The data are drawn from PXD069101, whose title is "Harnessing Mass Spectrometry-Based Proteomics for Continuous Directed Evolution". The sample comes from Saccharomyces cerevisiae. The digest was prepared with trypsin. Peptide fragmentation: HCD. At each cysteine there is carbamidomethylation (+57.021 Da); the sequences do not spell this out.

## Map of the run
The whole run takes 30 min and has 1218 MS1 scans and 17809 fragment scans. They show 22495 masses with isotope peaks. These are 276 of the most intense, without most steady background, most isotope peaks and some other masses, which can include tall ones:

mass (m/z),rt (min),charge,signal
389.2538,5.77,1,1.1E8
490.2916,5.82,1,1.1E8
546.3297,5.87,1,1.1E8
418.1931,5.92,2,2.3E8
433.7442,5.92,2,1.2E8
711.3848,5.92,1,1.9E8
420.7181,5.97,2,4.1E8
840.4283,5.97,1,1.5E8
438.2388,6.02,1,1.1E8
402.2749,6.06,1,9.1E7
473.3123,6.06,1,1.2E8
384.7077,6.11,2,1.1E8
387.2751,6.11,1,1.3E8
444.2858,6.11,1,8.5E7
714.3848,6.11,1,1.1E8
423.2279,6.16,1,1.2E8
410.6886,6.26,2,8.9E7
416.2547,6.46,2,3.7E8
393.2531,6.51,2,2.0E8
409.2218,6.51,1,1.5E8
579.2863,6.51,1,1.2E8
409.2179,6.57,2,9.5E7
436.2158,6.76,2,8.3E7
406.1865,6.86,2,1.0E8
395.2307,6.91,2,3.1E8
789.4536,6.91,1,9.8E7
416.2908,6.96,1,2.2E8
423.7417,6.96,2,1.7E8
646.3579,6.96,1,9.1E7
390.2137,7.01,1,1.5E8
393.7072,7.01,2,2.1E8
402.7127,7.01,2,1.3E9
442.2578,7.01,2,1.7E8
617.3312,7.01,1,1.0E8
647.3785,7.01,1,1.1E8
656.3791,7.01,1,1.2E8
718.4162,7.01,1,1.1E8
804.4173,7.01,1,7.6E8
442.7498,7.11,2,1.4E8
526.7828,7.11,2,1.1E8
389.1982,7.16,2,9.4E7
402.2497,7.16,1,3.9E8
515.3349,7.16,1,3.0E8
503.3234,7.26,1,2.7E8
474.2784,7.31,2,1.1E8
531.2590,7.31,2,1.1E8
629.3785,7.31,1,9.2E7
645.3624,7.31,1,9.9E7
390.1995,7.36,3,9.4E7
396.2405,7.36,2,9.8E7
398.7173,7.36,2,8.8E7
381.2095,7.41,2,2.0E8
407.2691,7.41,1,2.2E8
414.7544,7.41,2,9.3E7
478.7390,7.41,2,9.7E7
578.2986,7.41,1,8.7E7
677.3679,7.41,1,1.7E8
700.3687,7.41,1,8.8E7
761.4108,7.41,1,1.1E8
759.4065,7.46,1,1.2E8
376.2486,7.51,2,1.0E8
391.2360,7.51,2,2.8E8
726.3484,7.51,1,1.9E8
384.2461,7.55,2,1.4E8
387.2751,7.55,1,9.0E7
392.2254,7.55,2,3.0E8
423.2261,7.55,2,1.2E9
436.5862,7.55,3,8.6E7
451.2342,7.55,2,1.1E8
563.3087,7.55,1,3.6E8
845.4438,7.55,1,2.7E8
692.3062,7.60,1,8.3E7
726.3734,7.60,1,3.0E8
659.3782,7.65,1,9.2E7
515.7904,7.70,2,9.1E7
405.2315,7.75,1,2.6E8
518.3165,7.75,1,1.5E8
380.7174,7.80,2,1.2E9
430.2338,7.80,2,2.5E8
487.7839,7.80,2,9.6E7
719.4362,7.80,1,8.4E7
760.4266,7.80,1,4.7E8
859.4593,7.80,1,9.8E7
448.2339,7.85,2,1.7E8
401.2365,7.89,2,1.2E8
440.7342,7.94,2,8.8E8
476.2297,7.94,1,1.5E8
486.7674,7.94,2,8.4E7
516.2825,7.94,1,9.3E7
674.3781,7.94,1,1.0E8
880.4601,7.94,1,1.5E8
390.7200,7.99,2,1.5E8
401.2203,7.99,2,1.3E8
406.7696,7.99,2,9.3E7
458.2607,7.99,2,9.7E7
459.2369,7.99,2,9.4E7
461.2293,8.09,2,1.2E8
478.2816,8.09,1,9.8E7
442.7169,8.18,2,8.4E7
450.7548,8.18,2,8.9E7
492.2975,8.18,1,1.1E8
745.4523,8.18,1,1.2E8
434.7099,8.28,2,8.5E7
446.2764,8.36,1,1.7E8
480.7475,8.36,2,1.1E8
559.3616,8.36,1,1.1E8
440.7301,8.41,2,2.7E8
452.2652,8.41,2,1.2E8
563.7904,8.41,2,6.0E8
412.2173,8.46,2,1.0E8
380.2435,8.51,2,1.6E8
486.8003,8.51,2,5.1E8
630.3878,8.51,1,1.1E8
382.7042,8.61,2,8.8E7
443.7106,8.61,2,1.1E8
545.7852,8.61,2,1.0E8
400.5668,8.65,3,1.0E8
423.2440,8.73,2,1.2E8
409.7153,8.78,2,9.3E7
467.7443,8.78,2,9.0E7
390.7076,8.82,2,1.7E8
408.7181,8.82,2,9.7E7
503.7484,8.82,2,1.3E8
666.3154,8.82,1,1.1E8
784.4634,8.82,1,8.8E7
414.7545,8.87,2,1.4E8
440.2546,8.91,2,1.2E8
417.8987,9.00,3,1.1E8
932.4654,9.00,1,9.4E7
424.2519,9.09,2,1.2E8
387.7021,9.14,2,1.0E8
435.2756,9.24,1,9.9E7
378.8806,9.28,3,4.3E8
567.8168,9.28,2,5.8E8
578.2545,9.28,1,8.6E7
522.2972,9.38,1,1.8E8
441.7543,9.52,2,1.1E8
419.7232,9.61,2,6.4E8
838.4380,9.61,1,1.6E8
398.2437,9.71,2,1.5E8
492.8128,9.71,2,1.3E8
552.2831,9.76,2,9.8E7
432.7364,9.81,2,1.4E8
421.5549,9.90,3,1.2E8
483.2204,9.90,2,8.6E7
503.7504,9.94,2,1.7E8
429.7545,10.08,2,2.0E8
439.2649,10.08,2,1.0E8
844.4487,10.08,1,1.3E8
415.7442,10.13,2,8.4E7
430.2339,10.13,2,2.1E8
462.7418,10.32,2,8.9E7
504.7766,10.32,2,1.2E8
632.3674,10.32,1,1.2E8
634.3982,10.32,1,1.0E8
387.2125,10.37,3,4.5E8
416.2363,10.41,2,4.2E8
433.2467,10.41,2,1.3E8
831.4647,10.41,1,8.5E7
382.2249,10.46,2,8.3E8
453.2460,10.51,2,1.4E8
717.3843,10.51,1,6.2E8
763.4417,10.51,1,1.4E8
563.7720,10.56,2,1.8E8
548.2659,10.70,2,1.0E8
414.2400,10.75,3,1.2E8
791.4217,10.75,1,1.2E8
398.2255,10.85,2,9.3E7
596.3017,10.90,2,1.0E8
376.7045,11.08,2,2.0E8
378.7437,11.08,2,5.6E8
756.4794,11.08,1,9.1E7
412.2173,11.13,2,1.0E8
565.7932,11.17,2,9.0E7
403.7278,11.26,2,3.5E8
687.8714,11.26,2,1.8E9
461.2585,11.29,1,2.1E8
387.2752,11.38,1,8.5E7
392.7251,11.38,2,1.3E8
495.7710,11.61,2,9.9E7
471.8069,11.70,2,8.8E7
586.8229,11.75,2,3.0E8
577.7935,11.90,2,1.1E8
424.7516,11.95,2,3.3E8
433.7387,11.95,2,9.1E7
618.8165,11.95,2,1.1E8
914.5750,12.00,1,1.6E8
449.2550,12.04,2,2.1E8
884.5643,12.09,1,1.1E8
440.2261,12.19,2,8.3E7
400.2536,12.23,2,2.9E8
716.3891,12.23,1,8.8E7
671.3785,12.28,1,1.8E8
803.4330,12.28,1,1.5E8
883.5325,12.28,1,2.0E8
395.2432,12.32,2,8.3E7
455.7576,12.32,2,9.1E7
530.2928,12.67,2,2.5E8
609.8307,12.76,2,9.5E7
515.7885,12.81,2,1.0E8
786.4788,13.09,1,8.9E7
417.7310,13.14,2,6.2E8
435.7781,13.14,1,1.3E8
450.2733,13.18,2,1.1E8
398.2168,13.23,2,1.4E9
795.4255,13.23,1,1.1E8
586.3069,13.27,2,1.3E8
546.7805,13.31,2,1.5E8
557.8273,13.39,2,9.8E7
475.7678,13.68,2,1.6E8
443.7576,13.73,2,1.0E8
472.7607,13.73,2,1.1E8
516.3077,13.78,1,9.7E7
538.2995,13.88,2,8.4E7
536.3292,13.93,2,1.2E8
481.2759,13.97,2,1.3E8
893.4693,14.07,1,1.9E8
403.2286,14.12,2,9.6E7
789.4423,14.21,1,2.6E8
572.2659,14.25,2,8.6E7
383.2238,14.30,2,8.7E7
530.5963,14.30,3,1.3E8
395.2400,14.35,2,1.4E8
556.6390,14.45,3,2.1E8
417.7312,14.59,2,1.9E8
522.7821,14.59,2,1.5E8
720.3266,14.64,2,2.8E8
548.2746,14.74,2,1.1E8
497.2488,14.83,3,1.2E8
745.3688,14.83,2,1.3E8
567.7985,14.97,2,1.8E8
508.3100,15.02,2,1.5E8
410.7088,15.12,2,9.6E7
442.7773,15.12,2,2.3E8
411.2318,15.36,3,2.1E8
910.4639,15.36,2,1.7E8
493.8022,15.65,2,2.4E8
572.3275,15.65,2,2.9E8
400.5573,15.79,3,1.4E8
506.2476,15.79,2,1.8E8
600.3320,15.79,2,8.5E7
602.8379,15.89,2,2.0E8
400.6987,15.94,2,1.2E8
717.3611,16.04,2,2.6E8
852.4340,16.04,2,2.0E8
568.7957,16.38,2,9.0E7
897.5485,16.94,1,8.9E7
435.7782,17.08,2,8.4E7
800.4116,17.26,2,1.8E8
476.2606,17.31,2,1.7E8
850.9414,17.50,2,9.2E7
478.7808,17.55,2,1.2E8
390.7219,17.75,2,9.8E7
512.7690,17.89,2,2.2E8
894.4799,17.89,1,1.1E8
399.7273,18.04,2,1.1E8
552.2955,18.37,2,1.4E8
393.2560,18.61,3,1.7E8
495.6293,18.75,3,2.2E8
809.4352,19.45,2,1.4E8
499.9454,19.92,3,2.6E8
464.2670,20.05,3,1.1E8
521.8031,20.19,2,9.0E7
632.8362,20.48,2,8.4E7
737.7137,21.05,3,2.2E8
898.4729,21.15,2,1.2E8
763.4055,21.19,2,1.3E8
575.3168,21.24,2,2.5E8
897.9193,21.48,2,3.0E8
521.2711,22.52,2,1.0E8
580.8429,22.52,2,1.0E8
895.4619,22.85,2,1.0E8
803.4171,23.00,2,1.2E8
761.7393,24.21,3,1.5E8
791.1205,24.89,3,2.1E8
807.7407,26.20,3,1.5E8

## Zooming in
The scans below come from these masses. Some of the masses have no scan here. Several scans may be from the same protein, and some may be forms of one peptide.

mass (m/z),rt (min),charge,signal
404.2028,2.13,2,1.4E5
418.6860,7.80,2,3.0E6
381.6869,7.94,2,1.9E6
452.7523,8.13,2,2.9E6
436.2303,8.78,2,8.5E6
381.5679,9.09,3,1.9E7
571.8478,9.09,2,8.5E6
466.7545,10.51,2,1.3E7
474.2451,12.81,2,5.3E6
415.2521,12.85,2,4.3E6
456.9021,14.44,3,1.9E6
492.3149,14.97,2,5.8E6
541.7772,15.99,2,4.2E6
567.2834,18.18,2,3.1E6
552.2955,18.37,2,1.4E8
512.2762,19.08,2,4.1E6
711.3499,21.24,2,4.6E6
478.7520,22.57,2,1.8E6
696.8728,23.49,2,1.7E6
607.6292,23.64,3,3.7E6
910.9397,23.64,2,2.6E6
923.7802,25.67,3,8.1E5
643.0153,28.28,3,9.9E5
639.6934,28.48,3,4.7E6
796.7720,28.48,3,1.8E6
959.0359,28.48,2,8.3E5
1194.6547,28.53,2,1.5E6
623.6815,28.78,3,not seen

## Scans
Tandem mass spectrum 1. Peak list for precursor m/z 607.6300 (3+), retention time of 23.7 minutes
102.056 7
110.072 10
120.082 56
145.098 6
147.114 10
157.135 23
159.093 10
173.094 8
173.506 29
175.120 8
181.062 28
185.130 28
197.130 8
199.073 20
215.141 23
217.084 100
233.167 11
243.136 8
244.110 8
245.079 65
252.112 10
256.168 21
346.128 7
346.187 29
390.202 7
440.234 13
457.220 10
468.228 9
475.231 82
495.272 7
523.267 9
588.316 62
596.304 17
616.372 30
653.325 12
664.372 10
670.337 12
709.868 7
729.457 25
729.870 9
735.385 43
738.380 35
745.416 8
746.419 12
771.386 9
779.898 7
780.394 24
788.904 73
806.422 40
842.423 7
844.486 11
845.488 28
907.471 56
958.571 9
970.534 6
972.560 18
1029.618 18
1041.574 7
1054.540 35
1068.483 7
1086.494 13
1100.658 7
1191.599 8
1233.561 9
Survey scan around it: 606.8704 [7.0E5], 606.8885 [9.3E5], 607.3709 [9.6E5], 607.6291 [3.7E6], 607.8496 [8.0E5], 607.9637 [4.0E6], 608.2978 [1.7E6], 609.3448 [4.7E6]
Ranking:
  DETGLNHFTAFIENGR (confident)
From: Sulfite reductase [NADPH] subunit beta (MET5, P47169)
Assigned peaks:
ion	m/z
immonium E	102.06
immonium H	110.07
immonium F	120.08
int TA-CO	145.10
int TA	173.09
y1	175.12
int IE-CO	215.14
a2	217.08
int IE	243.14
b2	245.08
int NH	252.11
b3	346.13
y3	346.19
y4-H2O	457.22
y4	475.23
y5	588.32
y10++	596.30
y11++	653.33
y12++	709.87
y13-NH3++	729.87
y6	735.39
y13++	738.38
y14-H2O++	779.90
y14-NH3++	780.39
y14++	788.90
y7	806.42
y8	907.47
y9	1054.54
b10-H2O	1068.48
b10	1086.49
y10	1191.60
b11	1233.56

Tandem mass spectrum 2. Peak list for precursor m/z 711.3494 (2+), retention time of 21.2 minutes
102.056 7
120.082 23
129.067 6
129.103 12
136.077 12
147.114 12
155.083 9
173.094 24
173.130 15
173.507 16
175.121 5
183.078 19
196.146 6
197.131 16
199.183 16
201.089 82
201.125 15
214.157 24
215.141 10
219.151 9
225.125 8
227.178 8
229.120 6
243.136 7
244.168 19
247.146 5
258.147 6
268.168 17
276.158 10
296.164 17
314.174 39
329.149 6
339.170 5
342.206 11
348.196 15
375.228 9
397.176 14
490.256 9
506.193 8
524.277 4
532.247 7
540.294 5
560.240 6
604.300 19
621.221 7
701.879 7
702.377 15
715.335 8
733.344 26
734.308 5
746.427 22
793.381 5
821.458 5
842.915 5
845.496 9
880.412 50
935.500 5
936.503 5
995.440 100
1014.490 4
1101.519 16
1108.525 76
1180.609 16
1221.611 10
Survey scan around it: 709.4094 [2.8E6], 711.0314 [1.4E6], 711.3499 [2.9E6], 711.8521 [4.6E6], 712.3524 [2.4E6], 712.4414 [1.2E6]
Ranking:
  EAILDFENDVEK (confident)
From: 3-hydroxyanthranilate 3,4-dioxygenase (BNA1, P47096)
Assigned peaks:
ion	m/z
a1	102.06
immonium F	120.08
y1-H2O	129.10
y1	147.11
a2	173.09
b2-H2O	183.08
int IL-CO	199.18
b2	201.09
int LD-CO	201.13
int IL	227.18
int LD	229.12
y2-H2O	258.15
y2	276.16
b3-H2O	296.16
b3	314.17
int NDV	329.15
int ILD	342.21
y3	375.23
y4	490.26
int DFEN	506.19
b5-H2O	524.28
y5	604.30
y6-H2O	715.34
y6	733.34
y7	880.41
y8	995.44
y9	1108.53
y10	1221.61

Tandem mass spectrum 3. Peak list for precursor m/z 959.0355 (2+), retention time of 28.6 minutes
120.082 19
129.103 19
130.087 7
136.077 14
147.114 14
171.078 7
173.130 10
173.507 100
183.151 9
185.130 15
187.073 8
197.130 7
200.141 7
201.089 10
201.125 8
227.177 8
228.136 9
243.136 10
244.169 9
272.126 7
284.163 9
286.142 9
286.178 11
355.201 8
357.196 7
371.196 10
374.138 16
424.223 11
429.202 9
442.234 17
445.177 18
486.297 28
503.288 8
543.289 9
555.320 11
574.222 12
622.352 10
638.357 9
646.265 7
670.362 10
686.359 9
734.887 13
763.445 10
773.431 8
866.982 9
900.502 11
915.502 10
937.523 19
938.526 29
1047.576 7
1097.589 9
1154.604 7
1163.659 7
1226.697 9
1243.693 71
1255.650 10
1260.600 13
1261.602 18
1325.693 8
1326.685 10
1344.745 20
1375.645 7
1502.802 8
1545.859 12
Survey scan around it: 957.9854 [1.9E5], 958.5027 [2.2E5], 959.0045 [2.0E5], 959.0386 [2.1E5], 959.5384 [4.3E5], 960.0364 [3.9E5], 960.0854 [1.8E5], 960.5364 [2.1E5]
Ranking:
  IATSSLTPVFHFLNLEK (confident)
From: Sulfite reductase [NADPH] subunit beta (MET5, P47169)
Assigned peaks:
ion	m/z
immonium F	120.08
y1-H2O	129.10
y1-NH3	130.09
y1	147.11
b2	185.13
b3	286.18
b4-H2O	355.20
b5-H2O	442.23
y4	503.29
b6-H2O	555.32
y10++	622.35
y6	763.45
y15++	866.98
y7	900.50
y8	1047.58
y10	1243.69
y11	1344.75

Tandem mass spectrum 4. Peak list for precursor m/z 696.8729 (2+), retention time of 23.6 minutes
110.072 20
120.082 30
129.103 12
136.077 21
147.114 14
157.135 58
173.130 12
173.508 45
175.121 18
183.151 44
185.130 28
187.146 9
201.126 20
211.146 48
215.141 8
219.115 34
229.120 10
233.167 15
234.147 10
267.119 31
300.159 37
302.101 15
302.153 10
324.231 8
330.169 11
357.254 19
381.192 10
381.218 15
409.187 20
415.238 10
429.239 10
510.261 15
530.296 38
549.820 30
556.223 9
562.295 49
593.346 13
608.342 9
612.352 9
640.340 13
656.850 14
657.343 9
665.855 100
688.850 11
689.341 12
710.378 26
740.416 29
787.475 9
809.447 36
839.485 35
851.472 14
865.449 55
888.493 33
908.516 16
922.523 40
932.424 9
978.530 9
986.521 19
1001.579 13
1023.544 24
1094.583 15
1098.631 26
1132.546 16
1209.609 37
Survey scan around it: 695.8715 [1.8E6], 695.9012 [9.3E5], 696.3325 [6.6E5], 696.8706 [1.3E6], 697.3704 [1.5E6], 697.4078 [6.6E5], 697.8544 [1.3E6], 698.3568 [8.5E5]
Ranking:
  YMPLGTEIMPLK (probable)
From: Uncharacterized protein YER152C (YER152C, P10356)
Assigned peaks:
ion	m/z
y1-H2O	129.10
immonium Y	136.08
y1	147.11
a2	267.12
y3	357.25
y10++	549.82
y8	888.49
y9	1001.58
y10	1098.63

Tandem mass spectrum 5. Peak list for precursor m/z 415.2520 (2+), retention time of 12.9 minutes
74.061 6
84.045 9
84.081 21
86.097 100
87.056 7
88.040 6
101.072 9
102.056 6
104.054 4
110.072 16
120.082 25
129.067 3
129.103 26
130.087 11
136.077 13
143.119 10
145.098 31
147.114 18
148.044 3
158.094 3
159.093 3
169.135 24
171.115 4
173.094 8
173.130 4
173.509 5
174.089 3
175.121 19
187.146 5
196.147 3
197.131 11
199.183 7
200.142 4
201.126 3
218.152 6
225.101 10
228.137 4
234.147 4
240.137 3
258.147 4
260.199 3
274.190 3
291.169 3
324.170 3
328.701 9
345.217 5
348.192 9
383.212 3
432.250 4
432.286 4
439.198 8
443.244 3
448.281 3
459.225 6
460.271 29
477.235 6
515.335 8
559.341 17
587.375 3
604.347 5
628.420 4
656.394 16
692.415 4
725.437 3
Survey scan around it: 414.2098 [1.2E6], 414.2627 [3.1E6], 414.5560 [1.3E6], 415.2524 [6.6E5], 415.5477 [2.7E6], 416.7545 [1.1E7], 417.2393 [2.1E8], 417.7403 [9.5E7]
Ranking:
  NSINLIR (probable)
From: Epsin-3 (ENT3, P47160)
Assigned peaks:
ion	m/z
immonium L/I	86.10
a1	87.06
y1-NH3	158.09
a2	174.09
y1	175.12
y4	515.34
y5	628.42

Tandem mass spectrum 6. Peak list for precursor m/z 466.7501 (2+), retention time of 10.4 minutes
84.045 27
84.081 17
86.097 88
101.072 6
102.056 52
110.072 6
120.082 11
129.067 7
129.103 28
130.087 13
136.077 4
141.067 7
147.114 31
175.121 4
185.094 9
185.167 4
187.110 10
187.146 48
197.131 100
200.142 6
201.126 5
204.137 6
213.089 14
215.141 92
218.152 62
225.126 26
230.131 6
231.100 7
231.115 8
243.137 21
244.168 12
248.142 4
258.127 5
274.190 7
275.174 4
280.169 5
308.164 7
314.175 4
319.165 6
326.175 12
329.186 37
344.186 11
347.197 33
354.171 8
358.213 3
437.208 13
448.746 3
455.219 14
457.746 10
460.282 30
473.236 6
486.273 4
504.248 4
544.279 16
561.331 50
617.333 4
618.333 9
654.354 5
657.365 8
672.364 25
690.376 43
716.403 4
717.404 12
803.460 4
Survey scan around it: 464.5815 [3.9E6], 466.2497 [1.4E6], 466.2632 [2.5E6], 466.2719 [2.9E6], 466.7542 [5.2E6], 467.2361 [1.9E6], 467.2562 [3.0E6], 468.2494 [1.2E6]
Ranking:
  QFLADNPK (confident)
From: Homocysteine S-methyltransferase 2 (SAM4, Q08985)
Assigned peaks:
ion	m/z
immonium Q-NH3	84.05
immonium K-NH3	84.08
immonium L/I	86.10
a1	101.07
immonium F	120.08
y1-H2O	129.10
y1-NH3	130.09
y1	147.11
y2	244.17
a2	248.14
b2-H2O	258.13
y6++	329.19
y3	358.21
prec-H2O++	457.75
y4	473.24
y5	544.28
y6	657.37

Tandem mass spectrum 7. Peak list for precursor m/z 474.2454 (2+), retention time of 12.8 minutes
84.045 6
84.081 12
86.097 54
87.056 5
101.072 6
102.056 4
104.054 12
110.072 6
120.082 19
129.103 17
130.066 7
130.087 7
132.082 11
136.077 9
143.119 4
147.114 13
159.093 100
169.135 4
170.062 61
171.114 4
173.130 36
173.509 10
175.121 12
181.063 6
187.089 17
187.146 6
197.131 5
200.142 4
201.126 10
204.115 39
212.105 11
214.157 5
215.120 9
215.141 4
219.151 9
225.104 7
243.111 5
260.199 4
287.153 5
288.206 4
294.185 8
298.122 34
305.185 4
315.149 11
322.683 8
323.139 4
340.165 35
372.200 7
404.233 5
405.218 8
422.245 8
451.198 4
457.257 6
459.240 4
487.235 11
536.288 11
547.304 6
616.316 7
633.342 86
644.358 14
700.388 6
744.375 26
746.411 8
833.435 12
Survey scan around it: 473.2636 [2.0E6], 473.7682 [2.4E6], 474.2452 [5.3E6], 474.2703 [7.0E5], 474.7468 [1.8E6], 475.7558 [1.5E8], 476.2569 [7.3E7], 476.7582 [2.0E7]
Ranking:
  WQPNQFK (confident)
From: NADH-cytochrome b5 reductase 2 (MCR1, P36060)
Assigned peaks:
ion	m/z
immonium Q-NH3	84.05
immonium K-NH3	84.08
immonium N	87.06
immonium Q	101.07
immonium F	120.08
y1-H2O	129.10
y1-NH3	130.09
y1	147.11
immonium W	159.09
a2	287.15
y2	294.19
b2-NH3	298.12
b2	315.15
int QPN	340.17
y3-H2O	404.23
y3-NH3	405.22
y3	422.25
int PNQF	487.24
y4	536.29
y5-NH3	616.32
y5	633.34
y6-NH3	744.38

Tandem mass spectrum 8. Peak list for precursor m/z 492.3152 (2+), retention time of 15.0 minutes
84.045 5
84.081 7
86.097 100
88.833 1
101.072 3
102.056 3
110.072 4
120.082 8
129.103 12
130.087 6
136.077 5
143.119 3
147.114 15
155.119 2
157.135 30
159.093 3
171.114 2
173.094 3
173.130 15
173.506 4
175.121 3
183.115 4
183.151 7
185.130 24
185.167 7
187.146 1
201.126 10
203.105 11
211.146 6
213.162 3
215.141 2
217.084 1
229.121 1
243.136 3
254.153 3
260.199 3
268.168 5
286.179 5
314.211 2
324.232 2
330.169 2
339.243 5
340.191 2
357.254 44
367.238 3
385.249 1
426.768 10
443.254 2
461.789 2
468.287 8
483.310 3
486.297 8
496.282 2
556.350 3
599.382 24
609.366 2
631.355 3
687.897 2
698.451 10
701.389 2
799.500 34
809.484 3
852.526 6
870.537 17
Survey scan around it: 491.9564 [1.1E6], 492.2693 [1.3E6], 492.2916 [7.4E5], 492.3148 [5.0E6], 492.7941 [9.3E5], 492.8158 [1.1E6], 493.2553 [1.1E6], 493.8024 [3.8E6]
Ranking:
  IATVIEPIK (confident)
From: Peptide methionine sulfoxide reductase (MXR1, P40029)
Assigned peaks:
ion	m/z
immonium E-H2O	84.05
immonium K-NH3	84.08
immonium L/I	86.10
immonium E	102.06
y1-H2O	129.10
y1-NH3	130.09
y1	147.11
a2	157.14
int AT	173.09
int TV-CO	173.13
int TV-H2O	183.12
int PI-CO	183.15
b2	185.13
int VI-CO	185.17
int TV	201.13
int PI	211.15
int VI	213.16
int IE-CO	215.14
int IE	243.14
y2	260.20
b3-H2O	268.17
b3	286.18
int TVI	314.21
y3-H2O	339.24
int IEP	340.19
y3	357.25
b4-H2O	367.24
b4	385.25
y8-H2O++	426.77
int TVIE	443.25
y4-H2O	468.29
prec-H2O++	483.31
y4	486.30
y5	599.38
b6-H2O	609.37
y6	698.45
y7	799.50
y8-H2O	852.53
y8	870.54

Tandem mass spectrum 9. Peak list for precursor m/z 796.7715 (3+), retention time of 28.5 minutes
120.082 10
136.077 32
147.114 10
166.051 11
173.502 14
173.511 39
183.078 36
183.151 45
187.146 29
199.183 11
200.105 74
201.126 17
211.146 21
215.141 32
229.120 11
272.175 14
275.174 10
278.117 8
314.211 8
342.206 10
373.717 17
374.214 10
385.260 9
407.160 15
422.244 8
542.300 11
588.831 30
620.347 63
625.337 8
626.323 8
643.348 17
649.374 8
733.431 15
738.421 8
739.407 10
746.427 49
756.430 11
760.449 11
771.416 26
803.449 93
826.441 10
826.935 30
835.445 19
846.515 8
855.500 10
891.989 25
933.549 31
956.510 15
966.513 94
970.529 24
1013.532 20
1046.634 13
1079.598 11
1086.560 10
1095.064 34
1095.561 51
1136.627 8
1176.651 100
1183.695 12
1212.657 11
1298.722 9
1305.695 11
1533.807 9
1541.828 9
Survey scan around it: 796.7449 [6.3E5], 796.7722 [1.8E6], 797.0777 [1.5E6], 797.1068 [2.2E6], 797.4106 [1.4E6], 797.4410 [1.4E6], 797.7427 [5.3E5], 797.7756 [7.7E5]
Ranking:
  TLVSGNALVDIEPIYGPTYLPR (confident)
From: Sulfite reductase [NADPH] subunit beta (MET5, P47169)
Assigned peaks:
ion	m/z
immonium Y	136.08
int PI-CO	183.15
a2	187.15
int DI-CO	201.13
int PI	211.15
b2	215.14
int DI	229.12
y2	272.18
b3	314.21
y6++	373.72
y3	385.26
y10++	588.83
b7-H2O	625.34
b7-NH3	626.32
b7	643.35
y5	649.37
b8-H2O	738.42
b8-NH3	739.41
y6	746.43
b8	756.43
y7	803.45
b9	855.50
y8	966.51
b10	970.53
y9	1079.60
y10	1176.65
b12	1212.66
y11	1305.70
y13	1533.81

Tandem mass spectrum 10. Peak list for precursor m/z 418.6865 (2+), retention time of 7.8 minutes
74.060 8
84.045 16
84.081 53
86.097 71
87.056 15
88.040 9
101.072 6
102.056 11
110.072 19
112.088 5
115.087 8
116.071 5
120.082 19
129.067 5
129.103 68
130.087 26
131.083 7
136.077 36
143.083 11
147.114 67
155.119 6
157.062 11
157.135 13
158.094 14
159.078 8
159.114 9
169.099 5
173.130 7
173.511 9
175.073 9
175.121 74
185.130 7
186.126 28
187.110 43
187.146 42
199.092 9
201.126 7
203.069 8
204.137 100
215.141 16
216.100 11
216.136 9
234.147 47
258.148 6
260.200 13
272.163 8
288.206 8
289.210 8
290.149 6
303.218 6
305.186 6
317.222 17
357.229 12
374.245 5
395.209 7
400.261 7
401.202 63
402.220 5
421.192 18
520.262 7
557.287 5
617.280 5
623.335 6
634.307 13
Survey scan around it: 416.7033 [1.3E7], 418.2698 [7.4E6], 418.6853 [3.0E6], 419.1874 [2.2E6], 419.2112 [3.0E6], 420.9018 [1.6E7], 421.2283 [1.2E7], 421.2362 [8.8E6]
Ranking:
  SDNVMDR (probable)
From: Isoleucine--tRNA ligase, cytoplasmic (ILS1, P09436)
Assigned peaks:
ion	m/z
immonium N	87.06
immonium D	88.04
immonium R-NH3	112.09
y1-NH3	158.09
a2	175.07
y1	175.12
b2	203.07
y2	290.15
y3	421.19
y4	520.26
y5-NH3	617.28
y5	634.31

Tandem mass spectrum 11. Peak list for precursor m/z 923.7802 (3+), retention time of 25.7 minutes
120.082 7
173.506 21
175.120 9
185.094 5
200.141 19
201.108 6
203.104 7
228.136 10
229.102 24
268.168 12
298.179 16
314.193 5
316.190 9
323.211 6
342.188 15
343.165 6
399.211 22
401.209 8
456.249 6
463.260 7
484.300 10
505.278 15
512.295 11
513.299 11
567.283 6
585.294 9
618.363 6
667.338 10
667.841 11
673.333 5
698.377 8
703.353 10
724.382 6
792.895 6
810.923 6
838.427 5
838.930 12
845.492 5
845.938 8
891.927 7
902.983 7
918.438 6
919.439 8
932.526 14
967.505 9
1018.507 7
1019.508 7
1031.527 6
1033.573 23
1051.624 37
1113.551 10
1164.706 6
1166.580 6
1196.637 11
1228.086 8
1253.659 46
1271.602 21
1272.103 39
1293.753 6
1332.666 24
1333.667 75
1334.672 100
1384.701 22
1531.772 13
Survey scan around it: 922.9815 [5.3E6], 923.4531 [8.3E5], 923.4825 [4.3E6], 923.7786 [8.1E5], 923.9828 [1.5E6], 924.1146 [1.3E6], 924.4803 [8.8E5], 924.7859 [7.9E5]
Ranking:
  NLSDDYEELATIPYRPGTPEFGER (probable)
From: Glutamine--tRNA ligase (GLN4, P13188)
Assigned peaks:
ion	m/z
immonium F	120.08
y1	175.12
a2	200.14
b2	228.14
y12++	703.35
y15++	845.94
y18++	1031.53
y21++	1228.09
y22++	1271.60
y22++ M+1	1272.10

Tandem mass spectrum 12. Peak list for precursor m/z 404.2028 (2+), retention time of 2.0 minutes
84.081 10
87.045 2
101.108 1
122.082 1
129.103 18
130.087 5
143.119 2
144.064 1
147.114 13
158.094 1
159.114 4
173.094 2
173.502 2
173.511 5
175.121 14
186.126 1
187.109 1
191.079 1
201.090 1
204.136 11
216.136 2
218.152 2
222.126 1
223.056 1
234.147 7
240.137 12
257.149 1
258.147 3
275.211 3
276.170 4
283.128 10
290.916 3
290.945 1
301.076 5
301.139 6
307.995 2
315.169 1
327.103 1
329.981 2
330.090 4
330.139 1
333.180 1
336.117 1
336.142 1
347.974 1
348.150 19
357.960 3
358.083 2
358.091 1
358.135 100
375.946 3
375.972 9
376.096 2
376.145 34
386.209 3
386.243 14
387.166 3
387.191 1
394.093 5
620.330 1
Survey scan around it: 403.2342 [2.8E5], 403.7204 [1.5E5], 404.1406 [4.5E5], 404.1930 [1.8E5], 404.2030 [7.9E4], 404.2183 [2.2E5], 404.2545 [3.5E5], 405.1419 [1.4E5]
Ranking: unassigned

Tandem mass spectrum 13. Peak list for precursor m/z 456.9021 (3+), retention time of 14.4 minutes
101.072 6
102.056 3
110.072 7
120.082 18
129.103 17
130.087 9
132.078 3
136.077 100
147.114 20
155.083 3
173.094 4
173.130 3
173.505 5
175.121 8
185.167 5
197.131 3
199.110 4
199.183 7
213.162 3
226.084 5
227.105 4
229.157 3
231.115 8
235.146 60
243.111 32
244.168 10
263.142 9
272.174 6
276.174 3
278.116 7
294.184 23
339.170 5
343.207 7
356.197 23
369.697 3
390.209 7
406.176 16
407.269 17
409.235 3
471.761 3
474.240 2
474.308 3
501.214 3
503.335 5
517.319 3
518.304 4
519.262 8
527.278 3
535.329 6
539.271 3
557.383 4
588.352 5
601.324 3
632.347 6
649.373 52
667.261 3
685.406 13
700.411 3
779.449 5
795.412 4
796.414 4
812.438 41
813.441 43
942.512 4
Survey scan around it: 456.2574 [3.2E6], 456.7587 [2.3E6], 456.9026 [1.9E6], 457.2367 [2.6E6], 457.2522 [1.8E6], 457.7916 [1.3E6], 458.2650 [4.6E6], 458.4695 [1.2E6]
Ranking:
  EAPEYFESIKR (probable)
From: Glutamine--tRNA ligase (GLN4, P13188)
Assigned peaks:
ion	m/z
a1	102.06
immonium F	120.08
immonium Y	136.08
a2	173.09
y1	175.12
y9+++	390.21
y7++	471.76
y4	503.34
y8-H2O++	527.28
y6	779.45
y7	942.51

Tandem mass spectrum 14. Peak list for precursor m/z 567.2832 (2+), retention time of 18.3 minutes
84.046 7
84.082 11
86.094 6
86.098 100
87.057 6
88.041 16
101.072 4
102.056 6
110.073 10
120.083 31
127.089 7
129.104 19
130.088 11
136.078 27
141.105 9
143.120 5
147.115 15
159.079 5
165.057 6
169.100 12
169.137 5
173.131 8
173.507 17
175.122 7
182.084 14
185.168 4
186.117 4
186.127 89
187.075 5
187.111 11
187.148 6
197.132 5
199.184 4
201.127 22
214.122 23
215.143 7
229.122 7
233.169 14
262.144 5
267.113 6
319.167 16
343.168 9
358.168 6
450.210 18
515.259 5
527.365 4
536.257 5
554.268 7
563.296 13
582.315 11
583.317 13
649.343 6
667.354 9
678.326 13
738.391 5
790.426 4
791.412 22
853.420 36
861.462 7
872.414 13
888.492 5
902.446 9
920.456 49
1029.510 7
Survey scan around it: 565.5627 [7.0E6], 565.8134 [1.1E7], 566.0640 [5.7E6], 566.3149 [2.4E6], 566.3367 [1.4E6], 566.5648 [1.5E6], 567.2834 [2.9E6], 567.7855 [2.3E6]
Ranking:
  NVELDIMGDK (confident)
From: Ribosome biogenesis protein RPF2 (RPF2, P36160)
Assigned peaks:
ion	m/z
immonium E-H2O	84.05
immonium K-NH3	84.08
immonium L/I	86.10
a1	87.06
immonium D	88.04
immonium E	102.06
y1-H2O	129.10
y1-NH3	130.09
y1	147.12
a2	186.13
int VE-CO	201.13
b2	214.12
int VE	229.12
y2	262.14
y3	319.17
b3	343.17
int ELD	358.17
y4	450.21
y5	563.30
y6	678.33
y7	791.41
y8-H2O	902.45
y8	920.46

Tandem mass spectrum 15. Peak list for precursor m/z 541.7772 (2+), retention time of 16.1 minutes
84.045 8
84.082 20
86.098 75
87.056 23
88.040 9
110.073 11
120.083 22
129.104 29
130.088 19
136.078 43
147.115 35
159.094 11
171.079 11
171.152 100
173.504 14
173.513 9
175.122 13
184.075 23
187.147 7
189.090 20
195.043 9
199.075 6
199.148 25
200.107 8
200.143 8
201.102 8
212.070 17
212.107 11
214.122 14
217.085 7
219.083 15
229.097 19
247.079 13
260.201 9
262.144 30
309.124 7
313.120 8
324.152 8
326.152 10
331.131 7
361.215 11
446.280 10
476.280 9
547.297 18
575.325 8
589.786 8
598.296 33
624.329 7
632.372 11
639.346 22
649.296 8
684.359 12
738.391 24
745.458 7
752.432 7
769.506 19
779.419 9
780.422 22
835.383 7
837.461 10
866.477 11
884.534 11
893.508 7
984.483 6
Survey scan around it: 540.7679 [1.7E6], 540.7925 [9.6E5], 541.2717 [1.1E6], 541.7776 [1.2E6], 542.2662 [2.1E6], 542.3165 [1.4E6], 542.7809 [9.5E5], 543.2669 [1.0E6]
Ranking:
  DTNIYSELK (confident)
From: Isoleucine--tRNA ligase, cytoplasmic (ILS1, P09436)
Assigned peaks:
ion	m/z
immonium E-H2O	84.05
immonium K-NH3	84.08
immonium L/I	86.10
immonium N	87.06
a1	88.04
y1-H2O	129.10
y1-NH3	130.09
immonium Y	136.08
y1	147.12
a2	189.09
b2-H2O	199.08
b2	217.09
y2	260.20
b3-H2O	313.12
b3	331.13
y4	476.28
y5	639.35
y6	752.43
y7	866.48

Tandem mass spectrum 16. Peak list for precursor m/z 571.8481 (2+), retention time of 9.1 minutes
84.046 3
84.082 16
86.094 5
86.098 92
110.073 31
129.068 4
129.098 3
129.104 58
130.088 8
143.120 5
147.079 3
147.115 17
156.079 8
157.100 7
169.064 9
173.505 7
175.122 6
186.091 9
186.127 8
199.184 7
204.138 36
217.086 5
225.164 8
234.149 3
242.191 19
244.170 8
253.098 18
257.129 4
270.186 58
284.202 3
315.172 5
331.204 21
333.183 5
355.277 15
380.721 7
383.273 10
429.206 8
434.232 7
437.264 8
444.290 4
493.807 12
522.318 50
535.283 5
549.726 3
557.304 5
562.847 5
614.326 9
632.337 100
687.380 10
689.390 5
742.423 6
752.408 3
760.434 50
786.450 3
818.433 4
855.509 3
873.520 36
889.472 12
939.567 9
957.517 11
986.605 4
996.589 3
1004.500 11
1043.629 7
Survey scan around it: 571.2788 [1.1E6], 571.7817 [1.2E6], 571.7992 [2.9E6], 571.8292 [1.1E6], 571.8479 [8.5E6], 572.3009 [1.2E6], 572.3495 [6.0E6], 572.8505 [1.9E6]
Ranking:
  VGIIKPTTEGK (confident)
From: Sulfite reductase [NADPH] subunit beta (MET5, P47169)
Assigned peaks:
ion	m/z
immonium E-H2O	84.05
immonium K-NH3	84.08
immonium L/I	86.10
a2	129.10
y1-NH3	130.09
y1	147.12
b2	157.10
y2-H2O	186.13
y2	204.14
a3	242.19
b3	270.19
int GII	284.20
y3-H2O	315.17
y3	333.18
a4	355.28
y7++	380.72
b4	383.27
int PTTE	429.21
y4	434.23
y8++	437.26
y9++	493.81
y10++	522.32
y5	535.28
prec-H2O++	562.85
y6-H2O	614.33
y6	632.34
y7-H2O	742.42
y7	760.43
y8-H2O	855.51
y8	873.52
b9	939.57
y9	986.61
b10	996.59
y10	1043.63

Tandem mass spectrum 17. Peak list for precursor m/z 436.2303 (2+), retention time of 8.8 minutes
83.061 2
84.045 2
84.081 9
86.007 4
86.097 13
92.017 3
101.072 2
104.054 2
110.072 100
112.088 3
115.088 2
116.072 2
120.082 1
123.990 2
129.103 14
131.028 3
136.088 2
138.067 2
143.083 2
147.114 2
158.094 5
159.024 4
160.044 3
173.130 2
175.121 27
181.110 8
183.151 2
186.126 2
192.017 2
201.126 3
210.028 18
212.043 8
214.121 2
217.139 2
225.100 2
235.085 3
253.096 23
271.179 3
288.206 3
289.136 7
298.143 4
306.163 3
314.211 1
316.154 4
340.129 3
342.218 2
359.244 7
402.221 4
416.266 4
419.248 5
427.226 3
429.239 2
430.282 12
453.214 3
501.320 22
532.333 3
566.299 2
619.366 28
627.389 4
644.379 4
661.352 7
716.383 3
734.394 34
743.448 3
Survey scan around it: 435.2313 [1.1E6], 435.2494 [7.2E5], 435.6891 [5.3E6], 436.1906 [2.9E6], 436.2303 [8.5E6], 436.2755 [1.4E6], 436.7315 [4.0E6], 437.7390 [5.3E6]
Ranking:
  HDSIIMR (confident)
From: Sulfite reductase [NADPH] subunit beta (MET5, P47169)
Assigned peaks:
ion	m/z
immonium L/I	86.10
immonium M	104.05
immonium H	110.07
immonium R-NH3	112.09
y1-NH3	158.09
int SI-CO	173.13
y1	175.12
int SI	201.13
a2	225.10
b2-H2O	235.09
b2	253.10
y2-NH3	289.14
int DSI-H2O	298.14
y2	306.16
int SII	314.21
int DSI	316.15
b3	340.13
y3-NH3	402.22
y3	419.25
prec-H2O++	427.23
int DSII	429.24
b4	453.21
y4	532.33
b5	566.30
y5	619.37
y6-H2O	716.38
y6	734.39

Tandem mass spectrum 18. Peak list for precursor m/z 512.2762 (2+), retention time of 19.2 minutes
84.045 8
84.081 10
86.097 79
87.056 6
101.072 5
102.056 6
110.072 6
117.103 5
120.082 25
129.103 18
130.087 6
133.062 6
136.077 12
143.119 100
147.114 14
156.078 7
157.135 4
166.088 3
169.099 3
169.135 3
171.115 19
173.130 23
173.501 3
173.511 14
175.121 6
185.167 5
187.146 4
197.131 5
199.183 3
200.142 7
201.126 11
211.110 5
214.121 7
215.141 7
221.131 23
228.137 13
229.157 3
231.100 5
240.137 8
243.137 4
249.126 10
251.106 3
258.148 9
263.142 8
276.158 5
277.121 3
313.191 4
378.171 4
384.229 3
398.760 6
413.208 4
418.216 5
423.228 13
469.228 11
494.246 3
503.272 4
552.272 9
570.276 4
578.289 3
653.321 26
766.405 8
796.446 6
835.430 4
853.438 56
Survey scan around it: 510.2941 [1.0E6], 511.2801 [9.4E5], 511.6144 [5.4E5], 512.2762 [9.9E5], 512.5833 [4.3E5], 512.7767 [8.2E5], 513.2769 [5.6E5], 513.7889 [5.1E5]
Ranking:
  GISLTEFEK (confident)
From: Uncharacterized protein YDL157C, mitochondrial (YDL157C, Q12082)
Assigned peaks:
ion	m/z
immonium E-H2O	84.05
immonium K-NH3	84.08
immonium L/I	86.10
immonium E	102.06
immonium F	120.08
y1-H2O	129.10
y1-NH3	130.09
a2	143.12
y1	147.11
b2	171.12
int IS-CO	173.13
int LT-CO	187.15
int LT-H2O	197.13
int IS	201.13
int LT	215.14
int TE	231.10
b3-H2O	240.14
int EF-CO	249.13
b3	258.15
y2	276.16
int EF	277.12
int TEF	378.17
y7-H2O++	418.22
y3	423.23
prec-H2O++	503.27
y4	552.27
y5	653.32
y6	766.41
y7-H2O	835.43
y7	853.44

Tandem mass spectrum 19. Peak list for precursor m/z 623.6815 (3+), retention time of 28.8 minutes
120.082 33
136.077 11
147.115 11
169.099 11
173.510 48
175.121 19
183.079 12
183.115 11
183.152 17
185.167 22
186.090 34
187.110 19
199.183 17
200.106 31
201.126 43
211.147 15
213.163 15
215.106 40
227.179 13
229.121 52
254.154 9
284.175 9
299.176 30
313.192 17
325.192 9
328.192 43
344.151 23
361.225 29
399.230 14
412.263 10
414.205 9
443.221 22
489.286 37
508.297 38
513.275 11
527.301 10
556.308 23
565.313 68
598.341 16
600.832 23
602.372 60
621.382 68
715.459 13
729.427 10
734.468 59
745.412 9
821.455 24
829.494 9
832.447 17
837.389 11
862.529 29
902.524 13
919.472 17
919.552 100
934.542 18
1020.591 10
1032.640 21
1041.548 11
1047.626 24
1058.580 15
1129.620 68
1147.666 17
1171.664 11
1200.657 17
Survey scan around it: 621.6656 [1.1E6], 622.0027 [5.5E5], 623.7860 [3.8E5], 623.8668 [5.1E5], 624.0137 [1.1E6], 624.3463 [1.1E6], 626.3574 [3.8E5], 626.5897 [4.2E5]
Ranking:
  IDIDVLAPLSSFAATAHK (confident)
From: Adenylosuccinate lyase (ADE13, Q05911)
Assigned peaks:
ion	m/z
immonium F	120.08
y1	147.12
a2	201.13
b2	229.12
y2	284.18
int IDV	328.19
int DID	344.15
int DVLA	399.23
int DIDV	443.22
y5	527.30
b5	556.31
y11++	565.31
y6	598.34
y12++	600.83
y7	745.41
y8	832.45
y9	919.47
y11	1129.62
y12	1200.66

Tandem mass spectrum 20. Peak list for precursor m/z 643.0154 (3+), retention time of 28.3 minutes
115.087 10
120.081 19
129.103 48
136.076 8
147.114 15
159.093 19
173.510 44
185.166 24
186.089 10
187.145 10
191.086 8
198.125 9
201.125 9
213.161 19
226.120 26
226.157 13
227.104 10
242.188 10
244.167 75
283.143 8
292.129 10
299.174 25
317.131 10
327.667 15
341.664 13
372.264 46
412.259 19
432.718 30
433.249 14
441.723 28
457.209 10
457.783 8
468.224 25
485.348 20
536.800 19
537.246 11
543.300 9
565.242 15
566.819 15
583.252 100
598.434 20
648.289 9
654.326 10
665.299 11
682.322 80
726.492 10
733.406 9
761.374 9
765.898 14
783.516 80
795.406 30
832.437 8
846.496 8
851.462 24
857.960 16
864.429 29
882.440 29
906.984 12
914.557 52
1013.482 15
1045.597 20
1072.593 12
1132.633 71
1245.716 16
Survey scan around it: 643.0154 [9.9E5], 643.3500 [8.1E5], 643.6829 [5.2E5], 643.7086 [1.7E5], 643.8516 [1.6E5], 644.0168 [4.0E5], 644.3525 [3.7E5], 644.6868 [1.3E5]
Ranking:
  PQGGQDVISMMGQLLKPK (confident)
From: RuvB-like protein 1 (RVB1, Q03940)
Assigned peaks:
ion	m/z
y1-H2O	129.10
y1	147.11
int VI-CO	185.17
int QG	186.09
a2	198.13
int IS	201.13
int VI	213.16
b2	226.12
y2-H2O	226.16
int LK	242.19
y2	244.17
b3	283.14
int GQL	299.17
int MGQ	317.13
y3	372.26
int GQLL	412.26
y8++	457.78
b5	468.22
y4	485.35
b6-H2O	565.24
y10++	566.82
b6	583.25
y5	598.43
a7	654.33
b7-NH3	665.30
b7	682.32
y6	726.49
y7	783.52
b8	795.41
y16++	851.46
b9-H2O	864.43
b9	882.44
y17-NH3++	906.98
y8	914.56
b10	1013.48
y9	1045.60
y10	1132.63
y11	1245.72

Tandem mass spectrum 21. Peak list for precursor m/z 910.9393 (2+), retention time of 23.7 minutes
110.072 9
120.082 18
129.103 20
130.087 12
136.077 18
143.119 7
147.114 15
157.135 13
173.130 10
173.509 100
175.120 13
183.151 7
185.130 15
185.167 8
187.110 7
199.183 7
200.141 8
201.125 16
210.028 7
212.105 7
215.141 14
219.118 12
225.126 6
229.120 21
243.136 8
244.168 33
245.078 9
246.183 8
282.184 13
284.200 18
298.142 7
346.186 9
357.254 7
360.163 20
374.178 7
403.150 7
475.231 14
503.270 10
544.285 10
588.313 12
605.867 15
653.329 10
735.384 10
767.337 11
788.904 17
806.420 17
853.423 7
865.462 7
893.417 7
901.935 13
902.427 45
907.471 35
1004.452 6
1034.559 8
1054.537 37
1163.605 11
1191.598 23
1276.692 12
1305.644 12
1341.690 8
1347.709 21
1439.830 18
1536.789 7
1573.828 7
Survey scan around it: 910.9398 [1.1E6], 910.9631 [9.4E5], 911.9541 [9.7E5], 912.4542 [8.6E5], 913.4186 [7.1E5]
Same neutral mass as scan 1, at another charge and at about the same time. Shared peaks include that scan's y5, y6, y7, y8, y9, y10, y11++ and y14++.
Ranking:
  DETGLNHFTAFIENGR (confident)
From: Sulfite reductase [NADPH] subunit beta (MET5, P47169)
Assigned peaks:
ion	m/z
immonium H	110.07
immonium F	120.08
y1	175.12
b2	245.08
y3	346.19
b4	403.15
y4	475.23
y5	588.31
y11++	653.33
y6	735.38
b7	767.34
y14++	788.90
y7	806.42
y15++	853.42
prec-H2O++	901.94
prec-NH3++	902.43
y8	907.47
y9	1054.54
y10	1191.60
y11	1305.64

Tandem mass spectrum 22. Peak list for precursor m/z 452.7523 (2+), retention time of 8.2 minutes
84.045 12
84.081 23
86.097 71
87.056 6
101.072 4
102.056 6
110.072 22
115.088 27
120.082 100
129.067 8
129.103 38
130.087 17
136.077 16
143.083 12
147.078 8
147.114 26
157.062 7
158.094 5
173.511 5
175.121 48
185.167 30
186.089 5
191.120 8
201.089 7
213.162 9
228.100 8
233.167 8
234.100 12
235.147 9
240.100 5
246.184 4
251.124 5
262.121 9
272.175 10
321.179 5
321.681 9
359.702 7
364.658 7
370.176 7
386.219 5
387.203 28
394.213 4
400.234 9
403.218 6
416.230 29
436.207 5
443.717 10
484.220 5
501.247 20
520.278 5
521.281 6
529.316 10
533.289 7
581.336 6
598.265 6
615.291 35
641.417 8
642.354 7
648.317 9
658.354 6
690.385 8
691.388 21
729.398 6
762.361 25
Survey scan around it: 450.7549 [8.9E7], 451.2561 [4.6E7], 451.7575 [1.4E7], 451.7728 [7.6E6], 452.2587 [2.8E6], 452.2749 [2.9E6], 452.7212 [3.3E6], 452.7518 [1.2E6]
Ranking:
  VSHTVSFK (confident)
From: Glutamine--tRNA ligase (GLN4, P13188)
Assigned peaks:
ion	m/z
immonium K-NH3	84.08
immonium H	110.07
immonium F	120.08
y1-H2O	129.10
y1-NH3	130.09
y1	147.11
y6++	359.70
y7-H2O++	394.21
y7++	403.22
y5	581.34

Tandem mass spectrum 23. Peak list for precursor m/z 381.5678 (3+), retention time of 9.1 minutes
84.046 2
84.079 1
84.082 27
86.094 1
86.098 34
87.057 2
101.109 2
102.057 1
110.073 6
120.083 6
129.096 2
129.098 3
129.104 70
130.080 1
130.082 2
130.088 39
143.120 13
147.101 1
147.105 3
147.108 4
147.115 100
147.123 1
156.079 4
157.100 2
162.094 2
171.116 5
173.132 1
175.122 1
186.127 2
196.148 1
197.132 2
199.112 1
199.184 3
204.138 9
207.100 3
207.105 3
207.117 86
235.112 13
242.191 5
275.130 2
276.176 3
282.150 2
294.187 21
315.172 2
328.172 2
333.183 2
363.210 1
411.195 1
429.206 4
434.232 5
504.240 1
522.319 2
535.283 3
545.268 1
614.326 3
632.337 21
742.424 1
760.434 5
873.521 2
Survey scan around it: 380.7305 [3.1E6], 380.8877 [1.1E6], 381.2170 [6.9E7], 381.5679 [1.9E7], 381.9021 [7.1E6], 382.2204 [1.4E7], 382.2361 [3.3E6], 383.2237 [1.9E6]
The same neutral mass as scan 16, at another charge and at about the same time. The peaks in common include scan 16's y2, y3, y4, y5, y6, y7, y8 and y10++.
Ranking:
  VGIIKPTTEGK (confident)
From: Sulfite reductase [NADPH] subunit beta (MET5, P47169)
Assigned peaks:
ion	m/z
immonium E-H2O	84.05
immonium K-NH3	84.08
immonium L/I	86.10
immonium K	101.11
immonium E	102.06
a2	129.10
y1-NH3	130.09
int GI-CO	143.12
y1	147.12
b2	157.10
int GI	171.12
y2-H2O	186.13
int PT	199.11
y2	204.14
a3	242.19
y3-H2O	315.17
y3	333.18
int PTTE	429.21
y4	434.23
y10++	522.32
y5	535.28
y6-H2O	614.33
y6	632.34
y7-H2O	742.42
y7	760.43
y8	873.52

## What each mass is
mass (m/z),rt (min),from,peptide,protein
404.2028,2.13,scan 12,no label,-
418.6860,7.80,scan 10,SDNVMDR,ILS1
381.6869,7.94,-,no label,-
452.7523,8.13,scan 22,VSHTVSFK,GLN4
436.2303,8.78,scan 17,HDSIIMR,MET5
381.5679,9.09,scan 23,VGIIKPTTEGK,MET5
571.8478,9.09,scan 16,VGIIKPTTEGK,MET5
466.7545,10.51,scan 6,QFLADNPK,SAM4
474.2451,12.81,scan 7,WQPNQFK,MCR1
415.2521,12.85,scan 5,NSINLIR,ENT3
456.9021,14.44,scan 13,EAPEYFESIKR,GLN4
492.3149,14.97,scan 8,IATVIEPIK,MXR1
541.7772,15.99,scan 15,DTNIYSELK,ILS1
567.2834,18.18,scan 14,NVELDIMGDK,RPF2
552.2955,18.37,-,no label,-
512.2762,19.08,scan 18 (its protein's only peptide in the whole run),GISLTEFEK,YDL157C (rests on one peptide)
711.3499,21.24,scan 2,EAILDFENDVEK,BNA1
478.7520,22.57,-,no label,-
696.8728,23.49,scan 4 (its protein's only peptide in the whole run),YMPLGTEIMPLK,YER152C (rests on one peptide)
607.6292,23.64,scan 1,DETGLNHFTAFIENGR,MET5
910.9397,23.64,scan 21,DETGLNHFTAFIENGR,MET5
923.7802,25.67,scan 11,NLSDDYEELATIPYRPGTPEFGER,GLN4
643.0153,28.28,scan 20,PQGGQDVISMMGQLLKPK,RVB1
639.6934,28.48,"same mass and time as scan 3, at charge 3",IATSSLTPVFHFLNLEK,MET5
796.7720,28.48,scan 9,TLVSGNALVDIEPIYGPTYLPR,MET5
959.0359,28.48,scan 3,IATSSLTPVFHFLNLEK,MET5
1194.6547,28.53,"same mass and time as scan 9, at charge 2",TLVSGNALVDIEPIYGPTYLPR,MET5
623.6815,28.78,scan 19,IDIDVLAPLSSFAATAHK,ADE13

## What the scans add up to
- Scans 1, 3, 9, 16, 17, 21 and 23: 5 peptides of Sulfite reductase [NADPH] subunit beta (MET5, P47169). These scans cover residues 139-155, 1052-1073, 1212-1227, 1335-1341 and 1421-1431 of its 1442 residues.
- Scans 10 and 15: 2 peptides of Isoleucine--tRNA ligase, cytoplasmic (ILS1, P09436). These scans cover residues 688-694 and 975-983 of its 1072 residues.
- Scans 11, 13 and 22: 3 peptides of Glutamine--tRNA ligase (GLN4, P13188). These scans cover residues 298-308, 583-606 and 644-651 of its 809 residues.